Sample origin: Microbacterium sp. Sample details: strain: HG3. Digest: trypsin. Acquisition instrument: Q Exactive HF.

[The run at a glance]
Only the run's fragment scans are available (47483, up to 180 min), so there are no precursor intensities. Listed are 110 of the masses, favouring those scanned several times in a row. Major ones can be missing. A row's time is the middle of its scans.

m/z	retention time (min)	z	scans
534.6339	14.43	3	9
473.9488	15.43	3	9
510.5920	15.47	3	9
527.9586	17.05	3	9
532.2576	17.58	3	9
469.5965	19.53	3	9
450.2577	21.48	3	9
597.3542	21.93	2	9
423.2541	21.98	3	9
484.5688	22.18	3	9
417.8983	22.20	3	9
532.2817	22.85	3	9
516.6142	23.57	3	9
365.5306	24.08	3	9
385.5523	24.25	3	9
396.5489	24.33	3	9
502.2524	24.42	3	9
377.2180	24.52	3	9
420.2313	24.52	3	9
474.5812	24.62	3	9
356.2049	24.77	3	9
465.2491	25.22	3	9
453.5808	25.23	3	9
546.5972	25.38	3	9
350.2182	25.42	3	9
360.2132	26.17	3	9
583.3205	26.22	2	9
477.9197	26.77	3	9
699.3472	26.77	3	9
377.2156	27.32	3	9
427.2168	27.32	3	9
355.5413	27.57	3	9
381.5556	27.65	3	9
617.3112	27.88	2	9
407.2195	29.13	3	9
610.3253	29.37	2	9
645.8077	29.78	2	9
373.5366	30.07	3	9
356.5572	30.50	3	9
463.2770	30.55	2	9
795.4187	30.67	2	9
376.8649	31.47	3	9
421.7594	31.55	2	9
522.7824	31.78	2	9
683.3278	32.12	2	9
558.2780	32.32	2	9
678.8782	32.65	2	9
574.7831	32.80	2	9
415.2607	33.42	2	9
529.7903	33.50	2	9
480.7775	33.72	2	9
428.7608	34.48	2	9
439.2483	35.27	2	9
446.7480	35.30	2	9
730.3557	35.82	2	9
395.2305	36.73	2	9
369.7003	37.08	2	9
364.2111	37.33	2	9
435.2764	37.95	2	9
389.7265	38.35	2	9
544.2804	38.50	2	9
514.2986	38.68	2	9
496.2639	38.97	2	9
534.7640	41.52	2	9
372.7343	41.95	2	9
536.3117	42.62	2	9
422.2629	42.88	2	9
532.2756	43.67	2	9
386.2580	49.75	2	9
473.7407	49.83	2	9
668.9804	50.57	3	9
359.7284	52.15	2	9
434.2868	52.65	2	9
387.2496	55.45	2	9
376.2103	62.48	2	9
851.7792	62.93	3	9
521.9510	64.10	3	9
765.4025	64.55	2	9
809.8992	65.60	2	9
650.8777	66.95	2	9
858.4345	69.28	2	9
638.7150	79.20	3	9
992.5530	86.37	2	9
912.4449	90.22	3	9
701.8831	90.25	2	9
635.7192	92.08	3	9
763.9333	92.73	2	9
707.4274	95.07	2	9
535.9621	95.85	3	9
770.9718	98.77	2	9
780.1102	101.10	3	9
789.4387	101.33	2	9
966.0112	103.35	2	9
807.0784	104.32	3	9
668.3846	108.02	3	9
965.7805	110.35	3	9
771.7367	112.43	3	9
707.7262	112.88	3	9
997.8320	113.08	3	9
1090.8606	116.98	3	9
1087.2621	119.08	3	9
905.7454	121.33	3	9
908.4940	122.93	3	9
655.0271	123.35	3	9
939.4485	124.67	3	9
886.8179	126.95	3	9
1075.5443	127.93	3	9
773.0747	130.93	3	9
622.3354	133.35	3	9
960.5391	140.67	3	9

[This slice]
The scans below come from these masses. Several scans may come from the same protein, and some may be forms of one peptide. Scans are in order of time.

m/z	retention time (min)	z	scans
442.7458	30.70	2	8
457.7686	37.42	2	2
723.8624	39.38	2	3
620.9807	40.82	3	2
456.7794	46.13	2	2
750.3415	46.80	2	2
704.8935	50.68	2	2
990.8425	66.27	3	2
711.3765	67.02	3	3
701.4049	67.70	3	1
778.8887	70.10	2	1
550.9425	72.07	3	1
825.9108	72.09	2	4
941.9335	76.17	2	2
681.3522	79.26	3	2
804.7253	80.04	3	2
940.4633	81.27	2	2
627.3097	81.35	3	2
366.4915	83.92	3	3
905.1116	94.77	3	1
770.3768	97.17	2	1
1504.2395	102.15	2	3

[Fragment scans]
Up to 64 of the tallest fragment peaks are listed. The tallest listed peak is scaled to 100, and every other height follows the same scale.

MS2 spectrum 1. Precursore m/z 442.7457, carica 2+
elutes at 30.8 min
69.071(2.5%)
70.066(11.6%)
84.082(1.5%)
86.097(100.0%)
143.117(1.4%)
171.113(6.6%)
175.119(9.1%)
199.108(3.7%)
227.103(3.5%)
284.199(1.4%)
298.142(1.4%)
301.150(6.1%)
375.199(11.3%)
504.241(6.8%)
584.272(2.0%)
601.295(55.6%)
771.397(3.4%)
Ions assigned: y1 +R = 175.119 | y3 +AE = 375.199 | y4 +E = 504.241 | y5 +P = 601.295 | y5^2 = 301.150 | y7 +GI = 771.397 | b2 +LG = 171.113 | b3 +I = 284.199 | y5-17 = 584.272 | a2 = 143.117 | internal PE-28 = 199.108 | internal PE = 227.103 | internal PEA = 298.142 | immonium P = 70.066 | immonium L/I = 86.097
Putative IDs:
  LGIPEAER | very high

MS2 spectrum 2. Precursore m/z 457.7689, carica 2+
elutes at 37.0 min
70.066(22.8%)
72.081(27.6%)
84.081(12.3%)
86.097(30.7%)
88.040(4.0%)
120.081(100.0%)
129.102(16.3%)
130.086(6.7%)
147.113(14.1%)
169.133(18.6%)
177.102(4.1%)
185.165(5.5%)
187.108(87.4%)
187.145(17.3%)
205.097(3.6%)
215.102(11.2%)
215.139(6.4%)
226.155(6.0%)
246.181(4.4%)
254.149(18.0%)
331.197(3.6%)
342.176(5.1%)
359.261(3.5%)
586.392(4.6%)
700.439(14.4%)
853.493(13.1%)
Ions assigned: y1 +K = 147.113 | y2 +V = 246.181 | y6 = 586.392 | y7 +N = 700.439 | b2 +DV = 215.102 | y1-18 = 129.102 | y1-17 = 130.086 | a1 = 88.040 | a2 = 187.108 | internal VNAG = 342.176 | immonium V = 72.081 | immonium K-17 = 84.081 | immonium L/I = 86.097
Putative IDs:
  DVNAGVLVK | very high

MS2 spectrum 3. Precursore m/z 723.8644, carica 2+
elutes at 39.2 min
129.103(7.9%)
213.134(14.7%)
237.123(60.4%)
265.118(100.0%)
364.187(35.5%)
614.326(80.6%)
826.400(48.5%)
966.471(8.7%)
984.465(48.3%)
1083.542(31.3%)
Ions assigned: y6 = 614.326 | y8 +PD = 826.400 | y10 +GT = 984.465 | y11 +V = 1083.542 | b2 +TY = 265.118 | b3 +V = 364.187 | y10-18 = 966.471 | a2 = 237.123
Putative IDs:
  TYVVGTPDPAAAER | high

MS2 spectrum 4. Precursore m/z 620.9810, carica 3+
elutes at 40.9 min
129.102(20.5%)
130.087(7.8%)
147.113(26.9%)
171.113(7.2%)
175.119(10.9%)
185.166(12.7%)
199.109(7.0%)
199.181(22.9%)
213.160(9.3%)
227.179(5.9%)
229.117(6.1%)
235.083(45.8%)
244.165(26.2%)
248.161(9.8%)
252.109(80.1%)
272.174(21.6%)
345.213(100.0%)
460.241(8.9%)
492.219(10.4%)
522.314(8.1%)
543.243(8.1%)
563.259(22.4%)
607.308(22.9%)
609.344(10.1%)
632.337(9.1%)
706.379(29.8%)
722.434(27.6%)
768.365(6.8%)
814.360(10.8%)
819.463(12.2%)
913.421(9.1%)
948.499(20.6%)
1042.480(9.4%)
Ions assigned: y1 +K = 147.113 | y2 +T = 248.161 | y3 +P = 345.213 | y4 +D = 460.241 | y5 +F = 607.308 | y6 +V = 706.379 | y7 +I = 819.463 | y8 +E = 948.499 | b2 +NH = 252.109 | b5 +PGH = 543.243 | b8 +AEA = 814.360 | b9 +V = 913.421 | b10 +E = 1042.480 | y1-18 = 129.102 | y1-17 = 130.087 | b2-17 = 235.083 | internal AV = 171.113 | internal IV-28 = 185.166 | internal PT = 199.109 | internal IV = 213.160 | internal VE = 229.117 | internal PGHAE = 492.219 | internal PGHAEA = 563.259
Putative IDs:
  NHPGHAEAVEIVFDPTK | very high

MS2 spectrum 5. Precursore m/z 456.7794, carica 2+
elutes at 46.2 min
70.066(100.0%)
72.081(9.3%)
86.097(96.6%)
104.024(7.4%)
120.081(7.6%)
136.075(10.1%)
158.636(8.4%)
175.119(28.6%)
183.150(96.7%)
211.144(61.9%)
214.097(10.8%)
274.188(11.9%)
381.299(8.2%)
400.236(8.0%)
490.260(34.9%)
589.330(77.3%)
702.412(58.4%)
Ions assigned: y1 +R = 175.119 | y2 +V = 274.188 | y4 +SE = 490.260 | y5 +V = 589.330 | y6 +L = 702.412 | y7^2 +P = 400.236 | b2 +LP = 211.144 | a2 = 183.150 | immonium P = 70.066 | immonium V = 72.081 | immonium L/I = 86.097
Putative IDs:
  LPLVSEVR | very high

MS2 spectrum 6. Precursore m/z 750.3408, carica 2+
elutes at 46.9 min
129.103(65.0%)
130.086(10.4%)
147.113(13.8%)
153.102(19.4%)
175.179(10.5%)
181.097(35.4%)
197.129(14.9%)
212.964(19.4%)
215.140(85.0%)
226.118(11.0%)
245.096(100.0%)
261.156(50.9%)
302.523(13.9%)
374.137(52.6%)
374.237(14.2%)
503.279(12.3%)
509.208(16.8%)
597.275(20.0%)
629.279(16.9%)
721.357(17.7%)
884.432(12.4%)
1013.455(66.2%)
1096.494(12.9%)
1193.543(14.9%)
Ions assigned: y1 +K = 147.113 | y2 +N = 261.156 | y3 +L = 374.237 | y4 +E = 503.279 | y6 +AM[+15.9949] = 721.357 | y7 +Y = 884.432 | y8 +E = 1013.455 | y10^2 +PM[+15.9949] = 629.279 | y1-18 = 129.103 | y1-17 = 130.086 | y9-64 = 1096.494 | y10-64 = 1193.543 | y10-64^2 = 597.275 | a2 = 215.140 | internal PM[+15.9949] = 245.096 | internal PM[+15.9949]E = 374.137
Putative IDs:
  ELPM[+15.9949]EYAM[+15.9949]ELNK | very high

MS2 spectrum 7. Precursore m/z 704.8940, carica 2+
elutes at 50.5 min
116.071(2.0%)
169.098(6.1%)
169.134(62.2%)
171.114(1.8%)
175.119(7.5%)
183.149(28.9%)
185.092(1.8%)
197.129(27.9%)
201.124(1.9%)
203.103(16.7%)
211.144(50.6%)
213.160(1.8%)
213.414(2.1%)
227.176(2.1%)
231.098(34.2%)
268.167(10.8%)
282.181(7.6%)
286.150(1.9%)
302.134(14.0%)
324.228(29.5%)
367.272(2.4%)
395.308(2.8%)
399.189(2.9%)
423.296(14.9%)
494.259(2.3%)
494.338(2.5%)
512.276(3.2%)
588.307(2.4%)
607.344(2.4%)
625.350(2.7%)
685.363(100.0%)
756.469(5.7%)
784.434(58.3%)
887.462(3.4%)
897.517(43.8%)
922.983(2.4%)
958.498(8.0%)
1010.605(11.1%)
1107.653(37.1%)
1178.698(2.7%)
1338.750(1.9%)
Ions assigned: y1 +R = 175.119 | y6 = 588.307 | y7 +P = 685.363 | y8 +V = 784.434 | y9 +I = 897.517 | y10 +L = 1010.605 | y11 +P = 1107.653 | y12 +A = 1178.698 | b2 +TE = 231.098 | b3 +A = 302.134 | b4 +P = 399.189 | b5 +L = 512.276 | b6 +I = 625.350 | b5-18 = 494.259 | b6-18 = 607.344 | a2 = 203.103 | internal AP = 169.098 | internal VP-28 = 169.134 | internal PL-28 = 183.149 | internal PS = 185.092 | internal VP = 197.129 | internal PL = 211.144 | internal IV = 213.160 | internal LI = 227.176 | internal APL = 282.181 | internal PLI = 324.228 | internal PLIV = 423.296
Putative IDs:
  TEAPLIVPSTAGPR | very high

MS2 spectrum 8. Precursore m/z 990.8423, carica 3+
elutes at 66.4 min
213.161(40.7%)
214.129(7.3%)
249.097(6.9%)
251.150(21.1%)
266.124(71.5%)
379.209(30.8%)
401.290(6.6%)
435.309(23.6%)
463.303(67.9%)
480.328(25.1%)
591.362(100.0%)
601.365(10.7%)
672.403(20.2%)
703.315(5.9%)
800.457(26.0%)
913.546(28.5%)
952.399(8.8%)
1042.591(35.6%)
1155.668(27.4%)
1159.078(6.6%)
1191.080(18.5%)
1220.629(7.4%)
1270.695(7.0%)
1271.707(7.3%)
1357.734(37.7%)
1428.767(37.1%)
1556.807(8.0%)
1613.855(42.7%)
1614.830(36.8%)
Ions assigned: y3 +ILR = 401.290 | y5 +AE = 601.365 | y6 +A = 672.403 | y7 +Q = 800.457 | y8 +I = 913.546 | y9 +E = 1042.591 | y10 +I = 1155.668 | y11 +D = 1270.695 | y12 +S = 1357.734 | y13 +A = 1428.767 | y14 +Q = 1556.807 | y15 +G = 1613.855 | b2 +VL = 213.161 | b4 +IH = 463.303 | b5 +Q = 591.362 | b12 = 1220.629 | a4 = 435.309 | internal IH = 251.150 | internal HQ = 266.124 | internal IHQ = 379.209 | y11 13C = 1271.707
Putative IDs:
  VLIHQPAM[+15.9949]GEAGHGQASDIEIQAAEILR | very high

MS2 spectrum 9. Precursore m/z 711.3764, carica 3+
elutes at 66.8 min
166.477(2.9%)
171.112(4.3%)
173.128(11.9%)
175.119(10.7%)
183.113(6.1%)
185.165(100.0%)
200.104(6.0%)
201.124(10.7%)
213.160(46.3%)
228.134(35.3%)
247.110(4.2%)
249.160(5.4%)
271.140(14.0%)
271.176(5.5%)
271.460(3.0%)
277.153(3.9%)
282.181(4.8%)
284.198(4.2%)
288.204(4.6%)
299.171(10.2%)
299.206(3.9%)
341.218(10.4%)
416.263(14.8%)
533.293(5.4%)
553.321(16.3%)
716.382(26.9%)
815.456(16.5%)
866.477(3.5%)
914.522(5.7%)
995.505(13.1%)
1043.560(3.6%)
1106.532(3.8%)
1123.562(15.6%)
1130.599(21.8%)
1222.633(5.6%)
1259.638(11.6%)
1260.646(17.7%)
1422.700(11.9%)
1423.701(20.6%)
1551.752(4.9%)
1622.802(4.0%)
Ions assigned: y1 +R = 175.119 | y2 +I = 288.204 | y3 +Q = 416.263 | y4 +H = 553.321 | y5 +Y = 716.382 | y6 +V = 815.456 | y7 +V = 914.522 | y8 +E = 1043.560 | y9 +S = 1130.599 | y10 +E = 1259.638 | y11 +Y = 1422.700 | b2 +LV = 213.160 | b3 +A = 284.198 | b4 +G = 341.218 | y2-17 = 271.176 | a2 = 185.165 | internal VA = 171.112 | internal AQ = 200.104 | internal VAG = 228.134 | internal AAQ = 271.140 | internal AGVA = 299.171 | y10 13C = 1260.646 | y11 13C = 1423.701
Putative IDs:
  LVAGVAAQYESEVVYHQIR | very high
Probable co-eluting peptide: VTVQESFVSDALK [z=2] - b2 = 201.124 | y5 = 533.293 | y9 = 995.505 | y10 = 1123.562 | y11 = 1222.633

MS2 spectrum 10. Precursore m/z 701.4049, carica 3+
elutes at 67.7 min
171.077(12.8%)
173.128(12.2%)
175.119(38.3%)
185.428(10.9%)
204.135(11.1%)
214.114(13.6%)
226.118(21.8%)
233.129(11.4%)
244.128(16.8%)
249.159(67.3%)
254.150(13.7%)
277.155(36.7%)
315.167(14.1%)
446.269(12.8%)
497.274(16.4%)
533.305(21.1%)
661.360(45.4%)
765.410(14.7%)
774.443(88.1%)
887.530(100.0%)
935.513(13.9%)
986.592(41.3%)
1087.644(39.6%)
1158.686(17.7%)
Ions assigned: no assignments
Putative IDs: none found
Part of the spectrum fits: GSVATVLIQSGTLR [z=2] - y1 = 175.119 | b3 = 244.128 | b4 = 315.167 | y4 = 446.269 | y5 = 533.305 | y6 = 661.360 | y7 = 774.443 | y8 = 887.530 | y9 = 986.592 | y10 = 1087.644 | y11 = 1158.686

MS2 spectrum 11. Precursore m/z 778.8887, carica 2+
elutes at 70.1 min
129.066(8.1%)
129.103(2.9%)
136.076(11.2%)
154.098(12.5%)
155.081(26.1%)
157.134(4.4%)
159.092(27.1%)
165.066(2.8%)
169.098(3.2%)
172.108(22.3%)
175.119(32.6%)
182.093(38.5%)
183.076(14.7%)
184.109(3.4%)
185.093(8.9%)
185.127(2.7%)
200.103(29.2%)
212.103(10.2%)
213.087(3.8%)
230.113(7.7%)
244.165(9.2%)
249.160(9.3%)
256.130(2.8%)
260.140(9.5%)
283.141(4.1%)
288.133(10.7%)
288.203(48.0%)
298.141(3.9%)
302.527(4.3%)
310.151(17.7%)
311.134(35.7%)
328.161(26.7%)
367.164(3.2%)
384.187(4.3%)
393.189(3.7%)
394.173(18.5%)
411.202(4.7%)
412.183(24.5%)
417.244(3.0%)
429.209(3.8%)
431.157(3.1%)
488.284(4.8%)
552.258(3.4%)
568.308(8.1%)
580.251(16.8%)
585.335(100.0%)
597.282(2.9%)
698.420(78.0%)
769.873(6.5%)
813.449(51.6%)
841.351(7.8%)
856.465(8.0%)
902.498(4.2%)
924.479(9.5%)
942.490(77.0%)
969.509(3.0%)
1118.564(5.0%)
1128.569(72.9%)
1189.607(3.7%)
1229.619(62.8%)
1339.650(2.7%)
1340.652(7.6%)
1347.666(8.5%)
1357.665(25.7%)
Ions assigned: y1 +R = 175.119 | y2 +I = 288.203 | y3 +E = 417.244 | y4 +A = 488.284 | y5 +P = 585.335 | y6 +L = 698.420 | y7 +D = 813.449 | y8 +E = 942.490 | y9 +W = 1128.569 | y10 +T = 1229.619 | y11 +Q = 1357.665 | b2 +QA = 200.103 | b3 +Q = 328.161 | b4 +T = 429.209 | y5-17 = 568.308 | y8-18 = 924.479 | y11-17 = 1340.652 | b2-18 = 182.093 | b2-17 = 183.076 | b3-18 = 310.151 | b3-17 = 311.134 | b4-18 = 411.202 | b4-17 = 412.183 | b5-18 = 597.282 | b7-18 = 841.351 | a2 = 172.108 | internal PA = 169.098 | internal QT-18 = 212.103 | internal QT = 230.113 | internal TW-28 = 260.140 | internal TW = 288.133 | internal PAE = 298.141 | internal WED = 431.157 | immonium W = 159.092
Putative IDs:
  QAQTWEDLPAEIR | very high

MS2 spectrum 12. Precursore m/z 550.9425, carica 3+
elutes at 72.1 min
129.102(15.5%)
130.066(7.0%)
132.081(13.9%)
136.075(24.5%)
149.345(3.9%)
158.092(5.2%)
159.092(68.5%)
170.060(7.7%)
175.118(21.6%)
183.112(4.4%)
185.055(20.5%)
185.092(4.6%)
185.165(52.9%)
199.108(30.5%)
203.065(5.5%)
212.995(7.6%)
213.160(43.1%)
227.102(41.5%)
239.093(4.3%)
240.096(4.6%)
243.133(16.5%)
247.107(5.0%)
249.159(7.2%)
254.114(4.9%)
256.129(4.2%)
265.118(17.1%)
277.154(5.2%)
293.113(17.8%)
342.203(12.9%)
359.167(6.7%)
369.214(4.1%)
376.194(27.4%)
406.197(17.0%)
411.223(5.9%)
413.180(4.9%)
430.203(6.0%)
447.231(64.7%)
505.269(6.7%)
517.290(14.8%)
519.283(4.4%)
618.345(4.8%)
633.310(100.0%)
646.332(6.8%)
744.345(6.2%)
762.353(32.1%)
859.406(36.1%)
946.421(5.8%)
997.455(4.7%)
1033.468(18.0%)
Ions assigned: y1 +R = 175.118 | y3 +NS = 376.194 | y4 +A = 447.231 | y5 +W = 633.310 | y6 +E = 762.353 | y7 +P = 859.406 | y7^2 = 430.203 | y9 +SS = 1033.468 | b2 +VL = 213.160 | b3 +E = 342.203 | b4 +Y = 505.269 | b5 +L = 618.345 | y1-17 = 158.092 | y3-17 = 359.167 | y6-18 = 744.345 | a2 = 185.165 | internal SP = 185.092 | internal PE-28 = 199.108 | internal PE = 227.102 | internal LE = 243.133 | internal YL-28 = 249.159 | internal EY-28 = 265.118 | internal YL = 277.154 | internal EY = 293.113 | internal LEY = 406.197 | internal PEW = 413.180 | internal LEYL = 519.283 | immonium Y = 136.075 | immonium W = 159.092
Putative IDs:
  VLEYLSSPEWANSR | very high

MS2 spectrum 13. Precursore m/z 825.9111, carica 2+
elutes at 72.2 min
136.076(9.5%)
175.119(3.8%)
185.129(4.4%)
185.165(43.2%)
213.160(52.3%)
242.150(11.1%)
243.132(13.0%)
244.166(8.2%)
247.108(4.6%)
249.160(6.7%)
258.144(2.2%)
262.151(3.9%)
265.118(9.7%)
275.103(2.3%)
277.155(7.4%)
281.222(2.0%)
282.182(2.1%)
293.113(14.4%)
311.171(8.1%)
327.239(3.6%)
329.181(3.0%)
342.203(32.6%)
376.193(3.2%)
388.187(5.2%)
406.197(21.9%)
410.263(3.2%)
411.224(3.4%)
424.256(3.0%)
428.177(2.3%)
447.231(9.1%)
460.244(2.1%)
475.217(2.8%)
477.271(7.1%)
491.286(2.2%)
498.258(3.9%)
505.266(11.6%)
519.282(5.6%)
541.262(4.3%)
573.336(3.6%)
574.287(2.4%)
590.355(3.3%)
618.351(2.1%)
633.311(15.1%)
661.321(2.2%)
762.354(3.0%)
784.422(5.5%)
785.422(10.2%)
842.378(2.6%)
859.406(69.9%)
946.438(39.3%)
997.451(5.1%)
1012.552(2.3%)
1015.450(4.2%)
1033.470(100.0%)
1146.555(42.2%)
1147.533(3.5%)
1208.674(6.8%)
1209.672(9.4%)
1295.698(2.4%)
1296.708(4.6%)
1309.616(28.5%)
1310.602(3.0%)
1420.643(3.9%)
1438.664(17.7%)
Same neutral mass as scan 12, in a different charge state and at about the same time. Shared peaks include scan 12's b5, y1, y3, y4, y5, y6, y7 and y9.
Ions assigned: y1 +R = 175.119 | y2 +S = 262.151 | y3 +N = 376.193 | y4 +A = 447.231 | y5 +W = 633.311 | y6 +E = 762.354 | y7 +P = 859.406 | y8 +S = 946.438 | y9 +S = 1033.470 | y10 +L = 1146.555 | y11 +Y = 1309.616 | y12 +E = 1438.664 | b2 +VL = 213.160 | b3 +E = 342.203 | b4 +Y = 505.266 | b5 +L = 618.351 | y7-17 = 842.378 | y9-18 = 1015.450 | y12-18 = 1420.643 | a2 = 185.165 | a4 = 477.271 | a5 = 590.355 | internal LE = 243.132 | internal YL-28 = 249.160 | internal EY-28 = 265.118 | internal EY-18 = 275.103 | internal YL = 277.155 | internal EY = 293.113 | internal LEY-18 = 388.187 | internal LEY = 406.197 | internal LEYL = 519.282 | immonium Y = 136.076
Putative IDs:
  VLEYLSSPEWANSR | very high

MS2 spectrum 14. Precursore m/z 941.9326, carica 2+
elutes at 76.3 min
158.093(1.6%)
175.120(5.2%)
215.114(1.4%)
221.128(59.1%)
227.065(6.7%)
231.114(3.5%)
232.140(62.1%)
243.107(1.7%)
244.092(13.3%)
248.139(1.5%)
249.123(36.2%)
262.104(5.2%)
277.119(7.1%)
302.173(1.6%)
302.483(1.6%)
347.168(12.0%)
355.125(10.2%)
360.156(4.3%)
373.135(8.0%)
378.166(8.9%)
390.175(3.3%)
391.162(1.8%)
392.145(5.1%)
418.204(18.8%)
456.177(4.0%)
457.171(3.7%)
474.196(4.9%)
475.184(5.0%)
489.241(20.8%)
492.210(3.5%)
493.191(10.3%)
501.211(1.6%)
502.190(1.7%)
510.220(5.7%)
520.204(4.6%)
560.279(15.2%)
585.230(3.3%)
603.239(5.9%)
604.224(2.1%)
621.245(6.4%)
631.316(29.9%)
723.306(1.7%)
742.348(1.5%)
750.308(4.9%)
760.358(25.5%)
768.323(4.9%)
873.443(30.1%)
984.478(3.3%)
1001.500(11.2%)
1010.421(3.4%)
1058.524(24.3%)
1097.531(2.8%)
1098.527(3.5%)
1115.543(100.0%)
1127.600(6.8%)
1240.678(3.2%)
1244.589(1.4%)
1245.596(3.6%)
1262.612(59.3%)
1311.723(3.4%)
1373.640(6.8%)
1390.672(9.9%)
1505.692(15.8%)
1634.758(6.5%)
Ions assigned: y1 +R = 175.120 | y2 +G = 232.140 | y3 +D = 347.168 | y4 +A = 418.204 | y5 +A = 489.241 | y6 +A = 560.279 | y7 +A = 631.316 | y8 +E = 760.358 | y9 +L = 873.443 | y10 +Q = 1001.500 | y11 +G = 1058.524 | y12 +G = 1115.543 | y13 +F = 1262.612 | y14 +Q = 1390.672 | y15 +D = 1505.692 | b2 +TF = 249.123 | b3 +E = 378.166 | b4 +D = 493.191 | b5 +Q = 621.245 | b6 +F = 768.323 | b9 +GGQ = 1010.421 | y1-17 = 158.093 | y2-17 = 215.114 | y8-18 = 742.348 | y10-17 = 984.478 | y12-18 = 1097.531 | y13-17 = 1245.596 | y14-17 = 1373.640 | b2-18 = 231.114 | b3-18 = 360.156 | b4-18 = 475.184 | b5-18 = 603.239 | b5-17 = 604.224 | b6-18 = 750.308 | a2 = 221.128 | internal GGQ = 243.107 | internal DQ = 244.092 | internal FE = 277.119 | internal EDQ-18 = 355.125 | internal EDQ = 373.135 | internal QFGG = 390.175 | internal DQF = 391.162 | internal FED = 392.145 | internal FEDQ = 520.204 | y12-18 13C = 1098.527
Putative IDs:
  TFEDQFGGQLEAAAADGR | very high

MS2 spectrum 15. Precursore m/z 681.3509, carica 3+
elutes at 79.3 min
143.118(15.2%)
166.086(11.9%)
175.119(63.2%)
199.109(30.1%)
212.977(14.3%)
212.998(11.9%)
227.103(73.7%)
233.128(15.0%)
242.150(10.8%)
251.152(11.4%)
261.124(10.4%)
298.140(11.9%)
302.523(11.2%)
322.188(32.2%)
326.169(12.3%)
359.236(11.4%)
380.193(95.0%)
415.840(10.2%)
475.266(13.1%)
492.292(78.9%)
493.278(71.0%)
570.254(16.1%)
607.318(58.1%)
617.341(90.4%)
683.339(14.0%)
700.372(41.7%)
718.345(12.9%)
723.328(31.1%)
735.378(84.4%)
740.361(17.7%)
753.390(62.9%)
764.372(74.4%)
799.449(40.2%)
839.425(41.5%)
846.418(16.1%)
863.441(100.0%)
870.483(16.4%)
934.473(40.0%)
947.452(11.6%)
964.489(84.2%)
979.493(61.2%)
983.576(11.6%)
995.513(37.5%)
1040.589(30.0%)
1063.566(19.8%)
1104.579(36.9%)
Ions assigned: y1 +R = 175.119 | y2 +F = 322.188 | y4 +GI = 492.292 | y5 +D = 607.318 | y6 +Q = 735.378 | y7 +Q = 863.441 | y8 +T = 964.489 | y9 +V = 1063.566 | b3 +ELH = 380.193 | b4 +L = 493.278 | b6 +PY = 753.390 | b8 +PE = 979.493 | b16^2 = 934.473 | y6-17 = 718.345 | y7-17 = 846.418 | y8-17 = 947.452 | b4-18 = 475.266 | internal PY-28 = 233.128 | internal LH = 251.152 | internal PY = 261.124 | internal PEV = 326.169
Putative IDs:
  ELHLPYPEVTQQDGIFR | very high
Probable co-eluting peptide: PEASANIGVVGLAVM[+15.9949]GSNLAR [z=3] - b2 = 227.103 | b3 = 298.140 | b6 = 570.254 | y6 = 617.341 | b7 = 683.339 | b8 = 740.361 | y7 = 764.372 | b9 = 839.425 | b11 = 995.513 | y11 = 1104.579

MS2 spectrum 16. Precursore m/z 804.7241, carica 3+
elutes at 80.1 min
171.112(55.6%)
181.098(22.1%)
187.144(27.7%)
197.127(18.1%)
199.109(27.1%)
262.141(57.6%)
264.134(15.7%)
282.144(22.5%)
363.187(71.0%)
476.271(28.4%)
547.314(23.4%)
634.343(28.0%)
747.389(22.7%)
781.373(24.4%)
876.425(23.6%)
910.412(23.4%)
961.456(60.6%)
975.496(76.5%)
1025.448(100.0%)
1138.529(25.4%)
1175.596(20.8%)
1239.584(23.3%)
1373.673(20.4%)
Ions assigned: y2 +DK = 262.141 | y3 +T = 363.187 | y4 +L = 476.271 | y5 +A = 547.314 | y6 +S = 634.343 | y7 +M[+15.9949] = 781.373 | y8 +E = 910.412 | y9 +D = 1025.448 | y10 +L = 1138.529 | y11 +T = 1239.584 | b6 = 747.389 | b7 +E = 876.425 | b8 +V = 975.496 | y9-64 = 961.456 | internal PT-28 = 171.112 | internal PT-18 = 181.098 | internal PT = 199.109
Putative IDs:
  FKEWGVEVPTTLDEM[+15.9949]SALTDK | very high

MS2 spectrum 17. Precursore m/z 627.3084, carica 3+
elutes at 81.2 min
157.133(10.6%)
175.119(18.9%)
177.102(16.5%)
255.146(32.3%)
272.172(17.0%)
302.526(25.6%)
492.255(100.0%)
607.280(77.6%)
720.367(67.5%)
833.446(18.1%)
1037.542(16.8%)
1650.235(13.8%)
Ions assigned: y1 +R = 175.119 | y2 +P = 272.172 | y4 +GY = 492.255 | y5 +D = 607.280 | y6 +L = 720.367 | y7 +L = 833.446 | y9 +GF = 1037.542 | y2-17 = 255.146
Putative IDs:
  LSQEDAAQGFLLDGYPR | high

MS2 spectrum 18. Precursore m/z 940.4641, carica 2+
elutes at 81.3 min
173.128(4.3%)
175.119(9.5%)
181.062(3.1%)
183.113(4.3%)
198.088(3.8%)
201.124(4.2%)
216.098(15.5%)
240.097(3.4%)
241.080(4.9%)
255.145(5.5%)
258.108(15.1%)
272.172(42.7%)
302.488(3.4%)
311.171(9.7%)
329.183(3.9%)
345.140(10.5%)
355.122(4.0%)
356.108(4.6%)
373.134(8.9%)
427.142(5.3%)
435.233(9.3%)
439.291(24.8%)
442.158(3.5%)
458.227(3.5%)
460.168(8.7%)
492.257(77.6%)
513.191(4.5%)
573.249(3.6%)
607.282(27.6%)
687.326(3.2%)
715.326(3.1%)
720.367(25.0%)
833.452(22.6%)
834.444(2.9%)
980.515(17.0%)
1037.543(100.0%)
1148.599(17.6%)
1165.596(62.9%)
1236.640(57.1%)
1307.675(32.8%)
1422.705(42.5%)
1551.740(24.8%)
The same neutral mass as scan 17, at another charge and at about the same time. Shared peaks include that scan's y1, y2, y4, y5, y6, y7 and y9.
Ions assigned: y1 +R = 175.119 | y2 +P = 272.172 | y3 +Y = 435.233 | y4 +G = 492.257 | y5 +D = 607.282 | y6 +L = 720.367 | y7 +L = 833.452 | y8 +F = 980.515 | y9 +G = 1037.543 | y10 +Q = 1165.596 | y11 +A = 1236.640 | y12 +A = 1307.675 | y13 +D = 1422.705 | y14 +E = 1551.740 | b2 +LS = 201.124 | b3 +Q = 329.183 | b4 +E = 458.227 | b5 +D = 573.249 | b7 +AA = 715.326 | y2-17 = 255.145 | b2-18 = 183.113 | b3-18 = 311.171 | a2 = 173.128 | internal SQ-18 = 198.088 | internal SQ = 216.098 | internal QE-18 = 240.097 | internal QE = 258.108 | internal SQE = 345.140 | internal QED-18 = 355.122 | internal QED = 373.134 | internal SQED = 460.168
Putative IDs:
  LSQEDAAQGFLLDGYPR | very high

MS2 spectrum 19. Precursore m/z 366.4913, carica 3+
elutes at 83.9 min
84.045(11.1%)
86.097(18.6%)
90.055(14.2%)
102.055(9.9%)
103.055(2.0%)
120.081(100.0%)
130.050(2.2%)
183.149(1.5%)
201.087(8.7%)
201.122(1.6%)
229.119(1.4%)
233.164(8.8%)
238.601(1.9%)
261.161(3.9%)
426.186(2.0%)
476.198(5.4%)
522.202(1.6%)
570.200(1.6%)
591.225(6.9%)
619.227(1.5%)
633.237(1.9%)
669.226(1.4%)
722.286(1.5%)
Ions assigned: no assignments
Putative IDs: not identified

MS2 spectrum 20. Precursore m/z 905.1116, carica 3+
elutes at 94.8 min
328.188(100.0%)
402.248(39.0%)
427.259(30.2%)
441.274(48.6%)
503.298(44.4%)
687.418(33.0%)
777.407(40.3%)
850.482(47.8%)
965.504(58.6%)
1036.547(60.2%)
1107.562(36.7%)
Ions assigned: y3 +LNR = 402.248 | y4 +T = 503.298 | y6 +AL = 687.418 | y7 +Y = 850.482 | y8 +D = 965.504 | y9 +A = 1036.547 | b3 +LDV = 328.188 | b4 +L = 441.274 | internal DVLV = 427.259
Putative IDs:
  LDVLVLNASGGM[+15.9949]ESGM[+15.9949]AADYALTLNR | high

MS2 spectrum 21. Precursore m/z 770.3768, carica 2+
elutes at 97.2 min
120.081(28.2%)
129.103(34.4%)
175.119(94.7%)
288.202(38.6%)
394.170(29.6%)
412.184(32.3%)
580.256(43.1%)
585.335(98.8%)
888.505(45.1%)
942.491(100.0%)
Compared with scan 11, the neutral mass is about 17.02 Da lighter. The peaks in common include that scan's y1, y2, y5 and y8. Shifted by that mass: scan 11's b4 to 412.184.
Ions assigned: y1 +R = 175.119 | y2 +I = 288.202 | y5 +PAE = 585.335 | y8 +EDL = 942.491 | b4 = 412.184 | b4-18 = 394.170 | b5-18 = 580.256
Putative IDs:
  [-17.0265]-QAQTWEDLPAEIR | high

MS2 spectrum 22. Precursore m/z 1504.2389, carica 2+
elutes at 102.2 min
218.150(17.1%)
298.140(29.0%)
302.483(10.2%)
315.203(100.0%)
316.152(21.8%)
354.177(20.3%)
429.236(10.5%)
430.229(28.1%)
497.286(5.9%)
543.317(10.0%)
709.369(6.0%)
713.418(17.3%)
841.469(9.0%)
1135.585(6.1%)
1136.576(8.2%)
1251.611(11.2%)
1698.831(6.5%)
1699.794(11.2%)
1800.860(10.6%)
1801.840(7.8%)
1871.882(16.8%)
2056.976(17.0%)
Ions assigned: y2 +AK = 218.150 | y3 +P = 315.203 | y4 +D = 430.229 | y5 +I = 543.317 | y7 +GI = 713.418 | y9 +GA = 841.469 | y11 +M[+15.9949]F = 1135.585 | y16 = 1698.831 | b3 +VSE = 316.152 | b4 +L = 429.236 | b3-18 = 298.140 | internal PAGQ = 354.177
Putative IDs:
  VSELPAGQGLNAATGEYVDM[+15.9949]FGAGIIDPAK | high

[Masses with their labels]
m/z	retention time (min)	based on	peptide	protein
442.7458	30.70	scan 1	LGIPEAER	sufB
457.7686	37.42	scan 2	DVNAGVLVK	coaD
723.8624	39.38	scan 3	TYVVGTPDPAAAER	-
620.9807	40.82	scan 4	NHPGHAEAVEIVFDPTK	-
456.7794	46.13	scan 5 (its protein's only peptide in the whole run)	LPLVSEVR	folK (rests on one peptide)
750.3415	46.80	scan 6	ELPM[+15.9949]EYAM[+15.9949]ELNK	sufB
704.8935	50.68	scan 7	TEAPLIVPSTAGPR	-
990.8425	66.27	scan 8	VLIHQPAM[+15.9949]GEAGHGQASDIEIQAAEILR	ATP-dependent Clp protease proteolytic subunit (A0ACD4BAA0)
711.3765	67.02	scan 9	LVAGVAAQYESEVVYHQIR	sufB
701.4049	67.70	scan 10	unlabelled	-
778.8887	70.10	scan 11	QAQTWEDLPAEIR	sufB
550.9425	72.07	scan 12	VLEYLSSPEWANSR	-
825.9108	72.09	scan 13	VLEYLSSPEWANSR	-
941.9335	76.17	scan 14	TFEDQFGGQLEAAAADGR	-
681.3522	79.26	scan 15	ELHLPYPEVTQQDGIFR	-
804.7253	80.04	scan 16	FKEWGVEVPTTLDEM[+15.9949]SALTDK	-
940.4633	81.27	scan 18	LSQEDAAQGFLLDGYPR	-
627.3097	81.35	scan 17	LSQEDAAQGFLLDGYPR	-
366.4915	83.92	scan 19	unlabelled	-
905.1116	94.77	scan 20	LDVLVLNASGGM[+15.9949]ESGM[+15.9949]AADYALTLNR	-
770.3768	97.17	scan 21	[-17.0265]-QAQTWEDLPAEIR	sufB
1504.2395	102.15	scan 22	VSELPAGQGLNAATGEYVDM[+15.9949]FGAGIIDPAK	-

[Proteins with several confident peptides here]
- Scans 1, 6, 9, 11 and 21: 4 peptides of Fe-S cluster assembly protein SufB (sufB, A0ACD4BAD8, Microbacterium maritypicum). These scans cover residues 94-106, 112-119, 122-140 and 450-461 of its 472 residues.